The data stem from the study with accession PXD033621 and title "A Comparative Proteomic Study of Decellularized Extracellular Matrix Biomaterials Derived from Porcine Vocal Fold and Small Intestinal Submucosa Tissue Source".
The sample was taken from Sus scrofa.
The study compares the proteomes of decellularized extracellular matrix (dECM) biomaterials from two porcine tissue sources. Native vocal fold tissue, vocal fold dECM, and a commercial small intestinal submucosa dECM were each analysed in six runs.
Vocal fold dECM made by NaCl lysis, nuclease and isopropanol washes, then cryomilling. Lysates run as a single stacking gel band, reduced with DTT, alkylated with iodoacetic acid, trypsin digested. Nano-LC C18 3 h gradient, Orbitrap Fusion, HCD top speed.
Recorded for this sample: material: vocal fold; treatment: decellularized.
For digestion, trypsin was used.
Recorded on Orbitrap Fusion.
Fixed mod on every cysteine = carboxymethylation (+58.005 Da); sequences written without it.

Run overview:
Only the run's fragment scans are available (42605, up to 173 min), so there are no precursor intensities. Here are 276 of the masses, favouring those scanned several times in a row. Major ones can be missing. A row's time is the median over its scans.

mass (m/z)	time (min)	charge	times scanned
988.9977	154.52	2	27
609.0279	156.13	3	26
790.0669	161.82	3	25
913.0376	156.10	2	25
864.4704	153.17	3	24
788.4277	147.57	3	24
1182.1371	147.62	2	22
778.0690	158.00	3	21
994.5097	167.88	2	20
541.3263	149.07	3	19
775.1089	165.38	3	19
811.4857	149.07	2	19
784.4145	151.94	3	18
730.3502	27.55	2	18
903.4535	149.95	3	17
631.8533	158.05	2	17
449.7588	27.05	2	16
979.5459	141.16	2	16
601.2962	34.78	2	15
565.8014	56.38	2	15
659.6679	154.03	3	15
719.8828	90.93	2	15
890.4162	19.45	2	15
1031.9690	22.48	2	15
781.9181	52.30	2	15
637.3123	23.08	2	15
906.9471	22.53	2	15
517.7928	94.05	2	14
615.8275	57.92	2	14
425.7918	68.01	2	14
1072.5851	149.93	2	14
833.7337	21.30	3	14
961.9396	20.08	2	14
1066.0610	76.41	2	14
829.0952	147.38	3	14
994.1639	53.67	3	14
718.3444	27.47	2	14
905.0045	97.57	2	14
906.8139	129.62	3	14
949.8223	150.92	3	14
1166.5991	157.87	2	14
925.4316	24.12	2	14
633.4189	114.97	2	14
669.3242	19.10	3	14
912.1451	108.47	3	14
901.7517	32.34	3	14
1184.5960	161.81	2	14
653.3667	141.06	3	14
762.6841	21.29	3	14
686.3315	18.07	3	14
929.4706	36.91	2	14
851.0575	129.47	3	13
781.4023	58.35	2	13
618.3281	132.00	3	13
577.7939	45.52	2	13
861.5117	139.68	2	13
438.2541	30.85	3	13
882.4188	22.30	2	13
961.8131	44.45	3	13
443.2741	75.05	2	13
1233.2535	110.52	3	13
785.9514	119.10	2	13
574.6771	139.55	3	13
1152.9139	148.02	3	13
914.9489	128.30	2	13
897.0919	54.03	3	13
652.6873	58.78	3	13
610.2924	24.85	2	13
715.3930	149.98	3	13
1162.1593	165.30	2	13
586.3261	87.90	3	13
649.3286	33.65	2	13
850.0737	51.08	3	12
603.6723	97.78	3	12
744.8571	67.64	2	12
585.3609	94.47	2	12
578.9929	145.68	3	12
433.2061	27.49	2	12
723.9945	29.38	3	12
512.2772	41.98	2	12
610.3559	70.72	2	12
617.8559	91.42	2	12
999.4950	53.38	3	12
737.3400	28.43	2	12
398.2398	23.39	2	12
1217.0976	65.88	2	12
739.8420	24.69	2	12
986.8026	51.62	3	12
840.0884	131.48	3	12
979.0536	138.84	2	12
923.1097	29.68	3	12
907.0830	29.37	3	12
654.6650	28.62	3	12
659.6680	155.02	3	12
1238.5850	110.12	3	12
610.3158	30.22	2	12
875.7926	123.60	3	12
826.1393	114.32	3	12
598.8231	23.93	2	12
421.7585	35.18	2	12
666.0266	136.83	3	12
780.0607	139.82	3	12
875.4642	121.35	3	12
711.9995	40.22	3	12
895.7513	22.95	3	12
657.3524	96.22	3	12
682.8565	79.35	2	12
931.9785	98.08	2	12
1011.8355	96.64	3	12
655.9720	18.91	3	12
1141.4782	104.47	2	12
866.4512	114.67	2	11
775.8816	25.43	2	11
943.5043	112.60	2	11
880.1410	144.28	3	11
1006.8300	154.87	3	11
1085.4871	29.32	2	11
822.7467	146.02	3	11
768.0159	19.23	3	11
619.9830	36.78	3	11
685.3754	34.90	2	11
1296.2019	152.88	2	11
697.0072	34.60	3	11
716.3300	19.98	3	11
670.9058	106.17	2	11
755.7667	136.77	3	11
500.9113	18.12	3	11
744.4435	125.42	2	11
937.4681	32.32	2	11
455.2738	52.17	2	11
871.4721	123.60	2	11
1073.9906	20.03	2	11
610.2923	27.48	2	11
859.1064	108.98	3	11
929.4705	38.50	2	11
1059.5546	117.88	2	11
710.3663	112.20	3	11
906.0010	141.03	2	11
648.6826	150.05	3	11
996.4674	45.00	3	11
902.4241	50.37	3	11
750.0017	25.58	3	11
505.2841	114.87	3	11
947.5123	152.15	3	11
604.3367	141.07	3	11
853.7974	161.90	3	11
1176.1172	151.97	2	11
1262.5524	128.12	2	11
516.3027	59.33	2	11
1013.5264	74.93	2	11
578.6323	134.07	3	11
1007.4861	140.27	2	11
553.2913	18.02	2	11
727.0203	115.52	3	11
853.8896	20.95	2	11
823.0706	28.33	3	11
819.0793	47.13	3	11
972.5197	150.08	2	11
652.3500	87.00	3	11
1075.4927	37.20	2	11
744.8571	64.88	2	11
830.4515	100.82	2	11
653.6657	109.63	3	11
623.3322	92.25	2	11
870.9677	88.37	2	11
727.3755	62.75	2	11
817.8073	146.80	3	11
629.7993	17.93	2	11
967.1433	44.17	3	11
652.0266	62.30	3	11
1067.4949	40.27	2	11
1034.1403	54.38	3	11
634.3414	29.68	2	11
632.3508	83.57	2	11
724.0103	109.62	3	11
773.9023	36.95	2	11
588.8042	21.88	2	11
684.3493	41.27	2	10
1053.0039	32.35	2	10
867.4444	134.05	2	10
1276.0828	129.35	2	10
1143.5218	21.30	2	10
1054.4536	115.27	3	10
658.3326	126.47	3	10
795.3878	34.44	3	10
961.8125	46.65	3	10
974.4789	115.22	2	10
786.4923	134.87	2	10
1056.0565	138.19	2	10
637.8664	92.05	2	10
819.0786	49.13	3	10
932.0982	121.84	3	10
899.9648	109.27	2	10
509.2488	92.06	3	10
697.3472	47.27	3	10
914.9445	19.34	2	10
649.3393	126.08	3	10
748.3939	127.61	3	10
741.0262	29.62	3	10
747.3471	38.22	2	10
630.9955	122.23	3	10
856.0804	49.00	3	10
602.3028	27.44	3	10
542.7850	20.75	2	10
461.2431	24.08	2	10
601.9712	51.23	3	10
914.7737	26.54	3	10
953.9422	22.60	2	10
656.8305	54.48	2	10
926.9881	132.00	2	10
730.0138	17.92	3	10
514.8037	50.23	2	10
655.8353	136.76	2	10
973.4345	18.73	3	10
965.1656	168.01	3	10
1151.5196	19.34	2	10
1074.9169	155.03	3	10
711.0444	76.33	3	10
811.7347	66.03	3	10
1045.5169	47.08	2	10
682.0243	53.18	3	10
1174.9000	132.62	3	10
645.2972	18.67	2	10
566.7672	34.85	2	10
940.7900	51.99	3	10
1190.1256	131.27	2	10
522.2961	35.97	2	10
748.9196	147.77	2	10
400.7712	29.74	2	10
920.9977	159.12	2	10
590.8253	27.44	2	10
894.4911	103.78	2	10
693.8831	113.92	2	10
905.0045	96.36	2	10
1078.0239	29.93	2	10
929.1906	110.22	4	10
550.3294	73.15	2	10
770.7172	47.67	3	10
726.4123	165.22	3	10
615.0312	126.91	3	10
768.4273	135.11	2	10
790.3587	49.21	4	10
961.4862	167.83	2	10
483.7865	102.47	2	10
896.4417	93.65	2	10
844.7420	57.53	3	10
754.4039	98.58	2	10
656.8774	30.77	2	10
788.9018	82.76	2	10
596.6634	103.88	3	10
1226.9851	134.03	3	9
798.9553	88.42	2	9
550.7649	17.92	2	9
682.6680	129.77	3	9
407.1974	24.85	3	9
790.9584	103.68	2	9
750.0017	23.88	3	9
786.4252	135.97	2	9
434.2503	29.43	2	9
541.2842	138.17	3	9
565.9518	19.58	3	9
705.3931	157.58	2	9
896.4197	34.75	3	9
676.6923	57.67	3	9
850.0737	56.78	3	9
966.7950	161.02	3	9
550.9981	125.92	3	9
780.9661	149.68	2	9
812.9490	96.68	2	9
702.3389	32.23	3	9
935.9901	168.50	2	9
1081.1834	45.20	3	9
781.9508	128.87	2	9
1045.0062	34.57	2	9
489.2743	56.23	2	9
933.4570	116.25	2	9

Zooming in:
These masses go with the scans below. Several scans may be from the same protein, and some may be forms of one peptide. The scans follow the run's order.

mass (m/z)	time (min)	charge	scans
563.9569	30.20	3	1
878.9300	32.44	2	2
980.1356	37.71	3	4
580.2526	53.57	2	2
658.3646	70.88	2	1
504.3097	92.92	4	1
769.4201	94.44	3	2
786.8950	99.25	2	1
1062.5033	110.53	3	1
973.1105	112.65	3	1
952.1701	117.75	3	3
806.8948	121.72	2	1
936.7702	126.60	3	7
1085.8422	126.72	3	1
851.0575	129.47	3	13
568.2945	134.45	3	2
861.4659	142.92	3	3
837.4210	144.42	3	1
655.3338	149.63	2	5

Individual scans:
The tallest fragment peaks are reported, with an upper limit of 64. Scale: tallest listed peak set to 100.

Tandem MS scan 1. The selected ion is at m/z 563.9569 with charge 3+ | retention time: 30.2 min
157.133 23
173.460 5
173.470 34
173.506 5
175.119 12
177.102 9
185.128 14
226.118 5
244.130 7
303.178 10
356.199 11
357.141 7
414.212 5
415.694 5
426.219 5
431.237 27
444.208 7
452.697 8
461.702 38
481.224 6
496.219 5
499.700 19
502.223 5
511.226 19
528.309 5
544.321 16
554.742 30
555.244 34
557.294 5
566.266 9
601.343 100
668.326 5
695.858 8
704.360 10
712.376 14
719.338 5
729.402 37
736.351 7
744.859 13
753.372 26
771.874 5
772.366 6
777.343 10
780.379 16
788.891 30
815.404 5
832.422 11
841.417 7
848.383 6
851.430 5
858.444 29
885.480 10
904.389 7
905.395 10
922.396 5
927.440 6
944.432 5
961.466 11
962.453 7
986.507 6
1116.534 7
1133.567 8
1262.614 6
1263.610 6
Proposed sequence: LADKEFQEQGLQQR (high)
Annotated peaks: 157.13: a2, 175.12: y1, 185.13: b2, 244.13: internal DK, 303.18: y2, 414.21: y3-NH3, 431.24: y3, 444.21: internal ADKE, 544.32: y4, 557.29: b5, 601.34: y5, 695.86: y11++, 704.36: b6, 712.38: y6-NH3, 729.40: y6, 744.86: y12-NH3++, 753.37: y12++, 780.38: y13-NH3++, 788.89: y13++, 832.42: b7, 841.42: y7-NH3, 858.44: y7, 944.43: b8-NH3, 961.47: b8, 986.51: y8, 1133.57: y9, 1262.61: y10, 1263.61: y10 13C

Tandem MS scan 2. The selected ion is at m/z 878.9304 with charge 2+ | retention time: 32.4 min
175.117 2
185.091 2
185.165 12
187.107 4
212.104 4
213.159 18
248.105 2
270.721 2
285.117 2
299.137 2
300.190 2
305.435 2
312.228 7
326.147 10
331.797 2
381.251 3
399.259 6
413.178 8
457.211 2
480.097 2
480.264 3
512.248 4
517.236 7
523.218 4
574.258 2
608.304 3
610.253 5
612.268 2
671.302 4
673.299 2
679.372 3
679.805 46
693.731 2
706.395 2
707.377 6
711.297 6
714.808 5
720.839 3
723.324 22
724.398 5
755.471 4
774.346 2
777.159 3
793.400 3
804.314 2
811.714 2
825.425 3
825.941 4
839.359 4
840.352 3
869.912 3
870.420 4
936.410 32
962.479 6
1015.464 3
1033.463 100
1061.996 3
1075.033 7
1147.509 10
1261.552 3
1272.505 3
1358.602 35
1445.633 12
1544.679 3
Proposed sequence: VLVSPNNPPGATSSCQK (high)
Annotated peaks: 185.09: internal SP, 185.17: a2, 187.11: internal VS, 212.10: internal PN, 213.16: b2, 299.14: internal SPN, 300.19: internal LVS, 312.23: b3, 326.15: internal PNN, 381.25: b4-H2O, 399.26: b4, 413.18: internal SPNN, 517.24: y10++, 523.22: y4, 574.26: y11++, 610.25: y5, 679.81: y13++, 706.40: b7-H2O, 707.38: b7-NH3, 711.30: y6, 714.81: y14-NH3++, 723.32: y14++, 724.40: b7, 839.36: y8, 870.42: parent-NH3++, 936.41: y9, 1015.46: y10-H2O, 1033.46: y10, 1147.51: y11, 1261.55: y12, 1358.60: y13, 1445.63: y14

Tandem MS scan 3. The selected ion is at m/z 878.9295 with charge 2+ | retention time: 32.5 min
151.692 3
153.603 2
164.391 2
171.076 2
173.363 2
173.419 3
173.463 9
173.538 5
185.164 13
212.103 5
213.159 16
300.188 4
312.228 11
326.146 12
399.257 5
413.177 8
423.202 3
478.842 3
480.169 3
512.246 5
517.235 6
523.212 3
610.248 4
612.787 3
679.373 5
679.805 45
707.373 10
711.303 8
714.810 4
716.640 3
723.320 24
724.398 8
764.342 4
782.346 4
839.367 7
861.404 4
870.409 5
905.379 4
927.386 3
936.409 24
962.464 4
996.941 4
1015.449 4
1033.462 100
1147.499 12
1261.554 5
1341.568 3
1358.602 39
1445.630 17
The same precursor as scan 2 and at about the same time. Shared peaks include that scan's y10, y10++, y11, y12, y13, y13++, y14 and y14++.
Proposed sequence: VLVSPNNPPGATSSCQK (high)
Annotated peaks: 185.16: a2, 212.10: internal PN, 213.16: b2, 312.23: b3, 326.15: internal PNN, 399.26: b4, 413.18: internal SPNN, 423.20: internal PNNP, 517.24: y10++, 523.21: y4, 610.25: y5, 679.81: y13++, 707.37: b7-NH3, 711.30: y6, 714.81: y14-NH3++, 723.32: y14++, 724.40: b7, 764.34: y15-NH3++, 839.37: y8, 870.41: parent-NH3++, 936.41: y9, 1015.45: y10-H2O, 1033.46: y10, 1147.50: y11, 1261.55: y12, 1341.57: y13-NH3, 1358.60: y13, 1445.63: y14

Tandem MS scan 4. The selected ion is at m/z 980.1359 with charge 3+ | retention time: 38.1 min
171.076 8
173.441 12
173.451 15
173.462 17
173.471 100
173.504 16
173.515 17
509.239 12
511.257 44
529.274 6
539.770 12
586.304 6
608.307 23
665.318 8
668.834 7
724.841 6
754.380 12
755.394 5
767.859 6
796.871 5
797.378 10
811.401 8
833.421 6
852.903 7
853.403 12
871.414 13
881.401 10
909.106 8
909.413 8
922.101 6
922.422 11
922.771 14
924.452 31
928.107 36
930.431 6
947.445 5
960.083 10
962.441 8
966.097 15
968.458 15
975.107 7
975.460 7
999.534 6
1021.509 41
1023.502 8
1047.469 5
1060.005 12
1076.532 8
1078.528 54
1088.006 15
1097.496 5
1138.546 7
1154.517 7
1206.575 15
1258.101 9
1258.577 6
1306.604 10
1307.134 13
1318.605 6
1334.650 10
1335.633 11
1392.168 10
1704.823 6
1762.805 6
Proposed sequence: unknown

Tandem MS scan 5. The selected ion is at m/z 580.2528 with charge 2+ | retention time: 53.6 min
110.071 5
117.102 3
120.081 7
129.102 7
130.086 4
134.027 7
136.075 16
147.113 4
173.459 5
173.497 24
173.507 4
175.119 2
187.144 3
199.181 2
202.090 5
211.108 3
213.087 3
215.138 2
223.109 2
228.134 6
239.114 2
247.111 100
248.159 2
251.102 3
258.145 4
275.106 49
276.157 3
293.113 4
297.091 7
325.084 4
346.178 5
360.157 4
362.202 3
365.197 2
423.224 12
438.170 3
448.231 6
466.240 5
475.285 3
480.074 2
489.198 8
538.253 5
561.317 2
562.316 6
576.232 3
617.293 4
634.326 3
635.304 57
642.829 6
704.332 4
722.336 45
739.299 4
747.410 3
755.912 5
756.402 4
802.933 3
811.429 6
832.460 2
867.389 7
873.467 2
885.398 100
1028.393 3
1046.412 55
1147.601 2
Proposed sequence: ICYSPDFEK (medium); else LCYSPDFEK (very low)
Annotated peaks, assuming the first: 120.08: imm(F), 129.10: y1-H2O, 130.09: y1-NH3, 136.08: imm(Y), 147.11: y1, 213.09: internal PD, 223.11: internal YS-CO, 247.11: a2, 251.10: internal YS, 258.15: y2-H2O, 275.11: b2, 276.16: y2, 297.09: internal CY-CO, 325.08: internal CY, 360.16: internal PDF, 423.22: y3, 438.17: b3, 489.20: internal PDFE, 538.25: y4, 617.29: y5-H2O, 635.30: y5, 704.33: y6-H2O, 722.34: y6, 867.39: y7-H2O, 885.40: y7, 1046.41: y8

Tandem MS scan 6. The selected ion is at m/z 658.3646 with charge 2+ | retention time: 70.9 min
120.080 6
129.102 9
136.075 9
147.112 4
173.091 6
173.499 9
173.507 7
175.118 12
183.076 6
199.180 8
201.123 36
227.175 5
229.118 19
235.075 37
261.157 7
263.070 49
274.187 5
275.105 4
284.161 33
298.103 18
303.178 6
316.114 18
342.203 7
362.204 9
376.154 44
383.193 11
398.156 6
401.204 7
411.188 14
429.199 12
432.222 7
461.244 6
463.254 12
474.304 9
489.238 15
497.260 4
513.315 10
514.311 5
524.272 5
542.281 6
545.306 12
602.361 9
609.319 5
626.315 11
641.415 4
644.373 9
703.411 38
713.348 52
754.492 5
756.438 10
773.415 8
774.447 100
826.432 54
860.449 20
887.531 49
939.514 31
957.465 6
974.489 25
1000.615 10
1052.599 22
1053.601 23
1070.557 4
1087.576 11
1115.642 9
Proposed sequence: EADLLATQSLVR (high)
Annotated peaks: 173.09: a2, 175.12: y1, 183.08: b2-H2O, 274.19: y2, 298.10: b3-H2O, 316.11: b3, 342.20: internal DLL, 401.20: a4, 411.19: b4-H2O, 429.20: b4, 474.30: y4, 524.27: b5-H2O, 542.28: b5, 602.36: y5, 703.41: y6, 756.44: y7-H2O, 774.45: y7, 887.53: y8, 1000.62: y9, 1115.64: y10
Further peaks fit a co-eluting peptide: TCLLISYTTNK (2+), giving 147.11: y1, 261.16: y2, 263.07: b2, 362.20: y3, 376.15: b3, 463.25: y4, 489.24: b4, 626.32: y5, 713.35: y6, 826.43: y7, 939.51: y8, 1052.60: y9

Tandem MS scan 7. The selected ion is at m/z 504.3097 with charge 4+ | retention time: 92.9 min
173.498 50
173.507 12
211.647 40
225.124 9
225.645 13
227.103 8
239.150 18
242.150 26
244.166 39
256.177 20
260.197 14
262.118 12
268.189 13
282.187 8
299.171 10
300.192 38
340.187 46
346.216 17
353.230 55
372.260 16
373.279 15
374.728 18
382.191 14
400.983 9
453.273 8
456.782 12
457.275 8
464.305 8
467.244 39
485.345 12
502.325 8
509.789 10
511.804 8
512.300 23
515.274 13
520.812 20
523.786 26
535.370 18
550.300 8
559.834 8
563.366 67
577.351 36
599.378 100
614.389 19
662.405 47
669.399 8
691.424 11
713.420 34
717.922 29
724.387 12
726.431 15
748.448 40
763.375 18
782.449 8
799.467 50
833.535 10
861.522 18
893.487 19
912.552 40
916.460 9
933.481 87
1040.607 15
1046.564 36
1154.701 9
Proposed sequence: VRPPLQGILQLGQELKPK (high)
Annotated peaks: 225.65: b4++, 239.15: b2-NH3, 242.15: internal LQ, 244.17: y2, 256.18: b2, 282.19: b5++, 299.17: internal LQG, 346.22: b6++, 353.23: b3, 372.26: y3, 374.73: b7++, 456.78: y8++, 485.35: y4, 511.80: y9-H2O++, 512.30: y9-NH3++, 520.81: y9++, 535.37: a5, 563.37: b5, 577.35: y10++, 599.38: b11-H2O++, 614.39: y5, 662.41: y12++, 691.42: b6, 717.92: y13-NH3++, 726.43: y13++, 748.45: b7, 782.45: y7-NH3, 799.47: y7, 833.54: a8, 861.52: b8, 912.55: y8, 1040.61: y9

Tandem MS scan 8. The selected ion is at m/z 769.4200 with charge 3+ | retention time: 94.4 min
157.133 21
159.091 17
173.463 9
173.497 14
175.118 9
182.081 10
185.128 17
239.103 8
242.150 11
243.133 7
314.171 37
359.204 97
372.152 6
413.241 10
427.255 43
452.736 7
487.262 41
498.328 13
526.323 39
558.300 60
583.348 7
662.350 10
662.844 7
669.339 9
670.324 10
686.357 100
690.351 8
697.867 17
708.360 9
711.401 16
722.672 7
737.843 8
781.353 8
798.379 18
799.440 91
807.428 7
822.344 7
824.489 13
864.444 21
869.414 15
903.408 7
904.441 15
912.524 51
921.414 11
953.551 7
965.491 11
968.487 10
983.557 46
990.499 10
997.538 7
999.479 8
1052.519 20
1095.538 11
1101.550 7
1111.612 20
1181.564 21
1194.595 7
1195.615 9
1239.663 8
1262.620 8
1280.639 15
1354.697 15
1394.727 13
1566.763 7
Proposed sequence: ALELVGQLQDQQALLQAQPSR (high)
Annotated peaks: 157.13: a2, 175.12: y1, 185.13: b2, 242.15: internal QL, 243.13: internal LE, 314.17: b3, 359.20: y3, 372.15: internal QDQ, 427.26: b4, 487.26: y4, 498.33: a5, 526.32: b5, 558.30: y5, 583.35: b6, 686.36: y6, 711.40: b7, 799.44: y7, 824.49: b8, 912.52: y8, 983.56: y9, 1111.61: y10, 1354.70: y12, 1394.73: b13

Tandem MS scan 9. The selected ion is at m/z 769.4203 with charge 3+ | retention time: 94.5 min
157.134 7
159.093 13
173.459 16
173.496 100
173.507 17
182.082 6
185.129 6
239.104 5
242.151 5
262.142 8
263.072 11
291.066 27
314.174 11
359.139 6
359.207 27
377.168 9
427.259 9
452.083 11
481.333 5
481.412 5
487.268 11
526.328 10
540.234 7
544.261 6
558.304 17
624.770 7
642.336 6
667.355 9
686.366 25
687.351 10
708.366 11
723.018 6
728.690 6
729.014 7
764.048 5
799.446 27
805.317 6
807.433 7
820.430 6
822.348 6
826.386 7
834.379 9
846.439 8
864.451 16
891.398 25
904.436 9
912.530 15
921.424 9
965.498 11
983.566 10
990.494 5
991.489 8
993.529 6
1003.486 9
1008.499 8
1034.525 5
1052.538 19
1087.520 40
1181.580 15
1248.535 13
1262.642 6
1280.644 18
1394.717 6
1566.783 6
Same precursor as scan 8 and at about the same time. Shared peaks include that scan's b13, y3, y4, y5, y6, y7, y8 and y9.
Proposed sequence: ALELVGQLQDQQALLQAQPSR (high)
Annotated peaks: 157.13: a2, 185.13: b2, 314.17: b3, 359.21: y3, 427.26: b4, 487.27: y4, 526.33: b5, 558.30: y5, 686.37: y6, 799.45: y7, 912.53: y8, 983.57: y9, 1394.72: b13

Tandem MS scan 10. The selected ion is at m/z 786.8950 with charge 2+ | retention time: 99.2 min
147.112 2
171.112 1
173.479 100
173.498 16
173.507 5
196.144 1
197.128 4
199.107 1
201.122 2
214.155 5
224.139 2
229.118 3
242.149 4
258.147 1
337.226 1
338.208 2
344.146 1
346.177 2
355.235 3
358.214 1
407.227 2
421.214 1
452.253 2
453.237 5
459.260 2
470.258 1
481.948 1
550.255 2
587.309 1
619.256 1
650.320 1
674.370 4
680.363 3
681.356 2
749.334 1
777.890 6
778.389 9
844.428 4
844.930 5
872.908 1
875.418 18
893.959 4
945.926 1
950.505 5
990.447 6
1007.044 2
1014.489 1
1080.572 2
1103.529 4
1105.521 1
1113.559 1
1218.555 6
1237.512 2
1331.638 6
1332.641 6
Proposed sequence: QLLDLDPEVECLK (high)
Annotated peaks: 147.11: y1, 214.16: a2, 224.14: b2-H2O, 242.15: b2, 337.23: b3-H2O, 338.21: b3-NH3, 344.15: internal DLD, 355.24: b3, 421.21: y3, 452.25: b4-H2O, 453.24: b4-NH3, 470.26: b4, 550.26: y4, 680.36: b6-H2O, 777.89: parent-H2O++, 778.39: parent-NH3++, 875.42: y7, 990.45: y8, 1103.53: y9, 1218.56: y10, 1331.64: y11, 1332.64: y11 13C

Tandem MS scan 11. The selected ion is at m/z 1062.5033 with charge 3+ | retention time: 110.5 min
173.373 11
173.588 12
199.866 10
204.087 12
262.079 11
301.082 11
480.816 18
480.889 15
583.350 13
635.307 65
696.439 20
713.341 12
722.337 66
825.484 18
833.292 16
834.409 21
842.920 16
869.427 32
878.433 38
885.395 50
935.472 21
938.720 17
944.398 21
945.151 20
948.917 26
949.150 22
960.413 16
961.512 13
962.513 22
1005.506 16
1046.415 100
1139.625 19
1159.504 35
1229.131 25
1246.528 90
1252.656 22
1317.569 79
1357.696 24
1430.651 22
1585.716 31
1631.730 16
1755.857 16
Proposed sequence: IRVDVLENQANDTSEALASLCYSPDFEK (fairly high)
Annotated peaks: 583.35: b5, 635.31: y5, 696.44: b6, 722.34: y6, 825.48: b7, 834.41: b15-NH3++, 842.92: b15++, 869.43: b16-H2O++, 878.43: b16++, 885.40: y7, 1005.51: b19-NH3++, 1046.42: y8, 1159.50: y9, 1246.53: y10, 1252.66: b11, 1317.57: y11, 1430.65: y12, 1755.86: b16

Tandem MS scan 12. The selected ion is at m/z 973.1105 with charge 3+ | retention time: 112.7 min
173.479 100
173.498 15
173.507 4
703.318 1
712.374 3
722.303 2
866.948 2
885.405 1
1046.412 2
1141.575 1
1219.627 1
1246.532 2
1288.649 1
Proposed sequence: VDVLENQANDTSEALASLCYSPDFEK at M+1 (low)
Annotated peaks: 885.41: y7, 1046.41: y8, 1246.53: y10

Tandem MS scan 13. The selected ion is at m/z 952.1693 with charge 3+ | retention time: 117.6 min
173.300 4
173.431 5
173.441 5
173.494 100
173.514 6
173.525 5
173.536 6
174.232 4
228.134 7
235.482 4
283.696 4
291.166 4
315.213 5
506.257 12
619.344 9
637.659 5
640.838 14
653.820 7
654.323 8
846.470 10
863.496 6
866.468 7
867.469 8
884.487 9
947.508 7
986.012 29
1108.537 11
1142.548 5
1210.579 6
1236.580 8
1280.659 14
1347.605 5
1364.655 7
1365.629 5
Proposed sequence: VQLATSIGNPPVSLLQQCTNILSQGSK (fairly high)
Annotated peaks: 228.13: b2, 291.17: y3, 506.26: y5, 619.34: y6, 846.47: y8, 866.47: b9-H2O, 867.47: b9-NH3, 884.49: b9, 947.51: y9, 986.01: y18++, 1108.54: y10, 1236.58: y11, 1347.61: y12-NH3, 1364.66: y12

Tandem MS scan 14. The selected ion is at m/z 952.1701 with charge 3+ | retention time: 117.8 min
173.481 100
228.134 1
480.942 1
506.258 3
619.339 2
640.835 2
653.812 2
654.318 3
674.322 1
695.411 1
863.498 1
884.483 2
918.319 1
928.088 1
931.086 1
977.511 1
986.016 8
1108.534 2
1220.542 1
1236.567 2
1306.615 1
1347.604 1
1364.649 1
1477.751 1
The same precursor as scan 13 and at about the same time. Shared peaks include scan 13's b2, b9, y5, y6, y10, y12 and y18++.
Proposed sequence: VQLATSIGNPPVSLLQQCTNILSQGSK (fairly high)
Annotated peaks: 228.13: b2, 506.26: y5, 619.34: y6, 674.32: y12-NH3++, 695.41: b7-H2O, 884.48: b9, 977.51: y18-NH3++, 986.02: y18++, 1108.53: y10, 1347.60: y12-NH3, 1364.65: y12, 1477.75: y13

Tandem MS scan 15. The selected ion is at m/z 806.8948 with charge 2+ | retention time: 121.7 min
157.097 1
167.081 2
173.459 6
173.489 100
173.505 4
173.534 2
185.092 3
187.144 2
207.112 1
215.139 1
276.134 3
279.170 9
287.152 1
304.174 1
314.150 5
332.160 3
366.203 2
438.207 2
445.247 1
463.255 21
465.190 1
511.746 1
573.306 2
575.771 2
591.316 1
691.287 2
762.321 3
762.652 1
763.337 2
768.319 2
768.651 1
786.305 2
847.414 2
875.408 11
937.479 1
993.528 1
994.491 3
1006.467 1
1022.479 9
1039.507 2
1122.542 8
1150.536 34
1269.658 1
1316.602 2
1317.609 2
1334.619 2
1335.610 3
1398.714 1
Proposed sequence: FRCPEALFQPSFL (low); else FRCPEAIFQPSFL (low)
Annotated peaks, assuming the first: 157.10: internal PS-CO, 167.08: internal PS-H2O, 185.09: internal PS, 276.13: internal FQ, 279.17: y2, 287.15: b2-NH3, 304.17: b2, 314.15: internal PSF-H2O, 332.16: internal PSF, 366.20: y3, 438.21: b7++, 445.25: y4-H2O, 463.26: y4, 465.19: b3, 511.75: b8++, 573.31: y5-H2O, 575.77: b9++, 591.32: y5, 691.29: b5, 762.32: b6, 847.41: a7, 875.41: b7, 1022.48: b8, 1122.54: a9, 1150.54: b9, 1316.60: b11-H2O, 1317.61: b11-NH3, 1334.62: b11, 1335.61: b11 13C

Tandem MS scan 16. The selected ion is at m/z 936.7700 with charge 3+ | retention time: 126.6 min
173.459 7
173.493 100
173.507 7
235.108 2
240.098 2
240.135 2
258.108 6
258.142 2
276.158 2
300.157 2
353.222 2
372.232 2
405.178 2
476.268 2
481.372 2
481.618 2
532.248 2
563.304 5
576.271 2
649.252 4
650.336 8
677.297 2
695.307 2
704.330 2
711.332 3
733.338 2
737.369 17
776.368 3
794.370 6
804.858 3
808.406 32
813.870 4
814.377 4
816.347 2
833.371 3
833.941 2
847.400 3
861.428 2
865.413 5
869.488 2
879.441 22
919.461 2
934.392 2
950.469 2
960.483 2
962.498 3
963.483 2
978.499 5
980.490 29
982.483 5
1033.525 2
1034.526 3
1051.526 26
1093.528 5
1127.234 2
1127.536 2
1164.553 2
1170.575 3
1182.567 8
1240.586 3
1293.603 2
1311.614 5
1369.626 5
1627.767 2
Proposed sequence: EKLCYVALDFEQEMATAASSSSLEK (high)
Annotated peaks: 240.10: internal EQ-H2O, 240.14: b2-H2O, 258.11: internal EQ, 258.14: b2, 276.16: y2, 300.16: internal ALD, 353.22: b3-H2O, 405.18: internal FEQ, 476.27: y4, 532.25: b4, 563.30: y5, 650.34: y6, 677.30: b5-H2O, 695.31: b5, 711.33: y14-H2O++, 737.37: y7, 776.37: b6-H2O, 794.37: b6, 804.86: b13-H2O++, 808.41: y8, 813.87: b13++, 814.38: b13++ 13C, 847.40: b7-H2O, 861.43: y9-H2O, 865.41: b7, 879.44: y9, 960.48: b8-H2O, 978.50: b8, 980.49: y10, 1033.53: y11-H2O, 1034.53: y11-H2O 13C, 1051.53: y11, 1093.53: b9, 1164.55: y12-H2O, 1182.57: y12, 1240.59: b10, 1293.60: y13-H2O, 1311.61: y13, 1369.63: b11

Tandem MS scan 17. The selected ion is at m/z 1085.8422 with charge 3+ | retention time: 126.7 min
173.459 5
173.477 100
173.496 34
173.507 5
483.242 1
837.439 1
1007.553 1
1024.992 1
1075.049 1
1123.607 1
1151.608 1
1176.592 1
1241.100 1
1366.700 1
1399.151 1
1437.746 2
Proposed sequence: EADGSDSLEGFVLCHSIAGGTGSGLGSYLLER (fairly high)
Annotated peaks: 837.44: y7, 1007.55: y9, 1024.99: y20++, 1151.61: y11, 1176.59: y23++, 1241.10: y24++, 1366.70: y14, 1437.75: y15

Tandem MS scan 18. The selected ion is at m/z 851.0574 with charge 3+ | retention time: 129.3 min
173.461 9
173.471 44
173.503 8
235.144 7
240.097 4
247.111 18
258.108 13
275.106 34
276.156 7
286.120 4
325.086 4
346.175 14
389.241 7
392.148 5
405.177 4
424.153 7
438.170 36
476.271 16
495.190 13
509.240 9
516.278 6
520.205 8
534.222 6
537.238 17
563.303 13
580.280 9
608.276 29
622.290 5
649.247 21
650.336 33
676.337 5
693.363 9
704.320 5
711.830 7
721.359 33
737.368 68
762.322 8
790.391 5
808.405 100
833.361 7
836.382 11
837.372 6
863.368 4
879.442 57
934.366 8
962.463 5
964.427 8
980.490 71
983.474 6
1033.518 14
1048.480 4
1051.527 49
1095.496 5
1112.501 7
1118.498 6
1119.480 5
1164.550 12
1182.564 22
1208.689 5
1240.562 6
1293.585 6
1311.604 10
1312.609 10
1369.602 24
Against scan 16, the neutral mass is about 257.14 Da lighter. Recurring here: that scan's y6, y7, y8, y9, y10, y11, y12 and y13. Shifted by that mass: scan 16's b4 to 275.11 (b2 here), b5 to 438.17 (b3 here), b6 to 537.24 (b4 here), b7 to 608.28 (b5 here), b8 to 721.36 (b6 here).
Proposed sequence: LCYVALDFEQEMATAASSSSLEK (high)
Annotated peaks: 240.10: internal EQ-H2O, 247.11: a2, 258.11: internal EQ, 275.11: b2, 276.16: y2, 325.09: internal CY, 389.24: y3, 392.15: internal DFE, 405.18: internal FEQ, 424.15: internal CYV, 438.17: b3, 476.27: y4, 495.19: internal CYVA, 509.24: a4, 520.21: internal DFEQ, 534.22: internal FEQE, 537.24: b4, 563.30: y5, 580.28: a5, 608.28: b5, 650.34: y6, 693.36: a6, 711.83: y14-NH3++, 721.36: b6, 737.37: y7, 790.39: y8-H2O, 808.41: y8, 836.38: b7, 879.44: y9, 980.49: y10, 1033.52: y11-H2O, 1051.53: y11, 1112.50: b9, 1164.55: y12-H2O, 1182.56: y12, 1240.56: b10, 1311.60: y13, 1312.61: y13 13C, 1369.60: b11

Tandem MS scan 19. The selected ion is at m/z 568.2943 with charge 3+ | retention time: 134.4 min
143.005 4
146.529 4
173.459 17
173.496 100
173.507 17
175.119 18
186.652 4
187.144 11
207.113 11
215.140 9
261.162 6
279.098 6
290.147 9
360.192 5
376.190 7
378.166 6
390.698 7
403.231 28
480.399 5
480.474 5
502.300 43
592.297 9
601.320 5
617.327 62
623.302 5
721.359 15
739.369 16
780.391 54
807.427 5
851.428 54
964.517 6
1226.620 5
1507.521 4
Proposed sequence: LTYVDFLAYDVLDR (high)
Annotated peaks: 175.12: y1, 187.14: a2, 215.14: b2, 261.16: internal FL, 279.10: internal YD, 290.15: y2, 360.19: b3-H2O, 376.19: internal DFL, 378.17: internal YVD, 390.70: y6++, 403.23: y3, 502.30: y4, 592.30: b5, 617.33: y5, 721.36: b6-H2O, 739.37: b6, 780.39: y6, 851.43: y7, 964.52: y8, 1226.62: y10

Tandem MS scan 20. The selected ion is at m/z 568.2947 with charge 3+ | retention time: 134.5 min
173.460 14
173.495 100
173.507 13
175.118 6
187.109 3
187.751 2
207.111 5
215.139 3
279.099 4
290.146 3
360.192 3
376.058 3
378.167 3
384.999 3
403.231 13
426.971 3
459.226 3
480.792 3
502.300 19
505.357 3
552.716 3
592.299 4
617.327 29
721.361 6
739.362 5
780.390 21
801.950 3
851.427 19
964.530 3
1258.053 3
The same precursor as scan 19 and at about the same time. Shared peaks include scan 19's b6, y1, y2, y3, y4, y5, y6 and y7.
Proposed sequence: LTYVDFLAYDVLDR (high)
Annotated peaks: 175.12: y1, 215.14: b2, 279.10: internal YD, 290.15: y2, 360.19: b3-H2O, 378.17: internal YVD, 403.23: y3, 502.30: y4, 592.30: b5, 617.33: y5, 721.36: b6-H2O, 739.36: b6, 780.39: y6, 851.43: y7

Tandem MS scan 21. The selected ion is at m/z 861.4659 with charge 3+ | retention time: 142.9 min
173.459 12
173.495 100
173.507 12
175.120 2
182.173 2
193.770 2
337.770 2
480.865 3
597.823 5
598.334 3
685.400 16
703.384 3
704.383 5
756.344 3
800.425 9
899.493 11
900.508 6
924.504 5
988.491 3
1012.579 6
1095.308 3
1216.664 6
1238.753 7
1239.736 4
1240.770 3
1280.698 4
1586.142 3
Proposed sequence: not identified

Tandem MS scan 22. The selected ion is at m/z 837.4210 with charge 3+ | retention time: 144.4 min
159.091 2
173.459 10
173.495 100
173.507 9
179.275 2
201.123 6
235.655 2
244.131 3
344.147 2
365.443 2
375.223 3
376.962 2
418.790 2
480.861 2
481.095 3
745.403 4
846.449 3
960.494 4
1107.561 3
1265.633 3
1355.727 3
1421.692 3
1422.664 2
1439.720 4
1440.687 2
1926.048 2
Proposed sequence: DLDTLATDLISSGTFNTEQIVEK (fairly high)
Annotated peaks: 201.12: a2, 235.66: y4-H2O++, 344.15: b3, 375.22: y3, 745.40: y6, 846.45: y7, 960.49: y8, 1107.56: y9, 1265.63: y11, 1421.69: y13-H2O, 1422.66: y13-NH3

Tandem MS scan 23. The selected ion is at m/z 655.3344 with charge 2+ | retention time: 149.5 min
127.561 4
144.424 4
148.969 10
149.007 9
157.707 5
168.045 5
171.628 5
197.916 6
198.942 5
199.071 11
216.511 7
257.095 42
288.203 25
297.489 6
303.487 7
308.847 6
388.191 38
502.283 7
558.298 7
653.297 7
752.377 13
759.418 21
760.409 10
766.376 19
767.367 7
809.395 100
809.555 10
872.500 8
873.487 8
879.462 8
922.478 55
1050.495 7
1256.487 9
Proposed sequence: [+42.0106]-TMILGYWDIR (fairly high)
Annotated peaks: 257.10: b2-H2O, 288.20: y2, 388.19: b3, 558.30: b5, 752.38: y5, 809.40: y6, 922.48: y7

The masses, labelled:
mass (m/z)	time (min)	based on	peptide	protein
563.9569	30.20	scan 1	LADKEFQEQGLQQR	HIP1R
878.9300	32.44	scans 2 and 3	VLVSPNNPPGATSSCQK	General vesicular transport factor p115 (A0A8D1H753)
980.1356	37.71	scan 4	unassigned	-
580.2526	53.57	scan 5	ICYSPDFEK (I or L uncertain)	Glutathione S-transferase (A0A4X1TDH8)
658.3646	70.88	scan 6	EADLLATQSLVR	HIP1R
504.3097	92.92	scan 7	VRPPLQGILQLGQELKPK	HIP1R
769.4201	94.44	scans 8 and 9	ALELVGQLQDQQALLQAQPSR	HIP1R
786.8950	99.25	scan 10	QLLDLDPEVECLK	GOLPH3
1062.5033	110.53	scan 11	IRVDVLENQANDTSEALASLCYSPDFEK	a variant or close relative of Glutathione S-transferase (A0A4X1TDH8)
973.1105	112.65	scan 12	VDVLENQANDTSEALASLCYSPDFEK at M+1 (uncertain)	a variant or close relative of Glutathione S-transferase (A0A4X1TDH8), if the peptide is right
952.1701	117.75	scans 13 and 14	VQLATSIGNPPVSLLQQCTNILSQGSK	General vesicular transport factor p115 (A0A8D1H753)
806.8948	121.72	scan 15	FRCPEALFQPSFL (I or L uncertain)	ACTB
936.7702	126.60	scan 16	EKLCYVALDFEQEMATAASSSSLEK	ACTB
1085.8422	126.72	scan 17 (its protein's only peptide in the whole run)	EADGSDSLEGFVLCHSIAGGTGSGLGSYLLER	Tubulin gamma chain (A0A8D0PWW2) (rests on one peptide)
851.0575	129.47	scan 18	LCYVALDFEQEMATAASSSSLEK	ACTB
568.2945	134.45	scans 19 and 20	LTYVDFLAYDVLDR	Glutathione S-transferase (A0A4X1TDH8)
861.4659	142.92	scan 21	unassigned	-
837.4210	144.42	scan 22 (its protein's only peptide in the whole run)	DLDTLATDLISSGTFNTEQIVEK	SPTA1 (rests on one peptide)
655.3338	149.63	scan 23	[+42.0106]-TMILGYWDIR	Glutathione S-transferase (A0A4X1TDH8)

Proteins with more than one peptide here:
- Scans 1, 6, 7, 8 and 9: 4 peptides of Huntingtin-interacting protein 1-related protein (HIP1R, A0A4X1UGG6). These scans cover residues 567-578, 602-615 and 732-770 of its 1068 residues.
- Scans 2, 3, 13 and 14: 2 peptides of General vesicular transport factor p115 (A0A8D1H753). These scans cover residues 293-309 and 465-491 of its 925 residues.
- Scans 5, 11, 19, 20 and 23: 4 peptides of Glutathione S-transferase (A0A4X1TDH8) or of its close relatives. Scan 12 may belong here too.
- Scans 15, 16 and 18: 3 peptides of Actin, cytoplasmic 1 (ACTB, Q6QAQ1). These scans cover residues 214-238 and 255-267 of its 375 residues.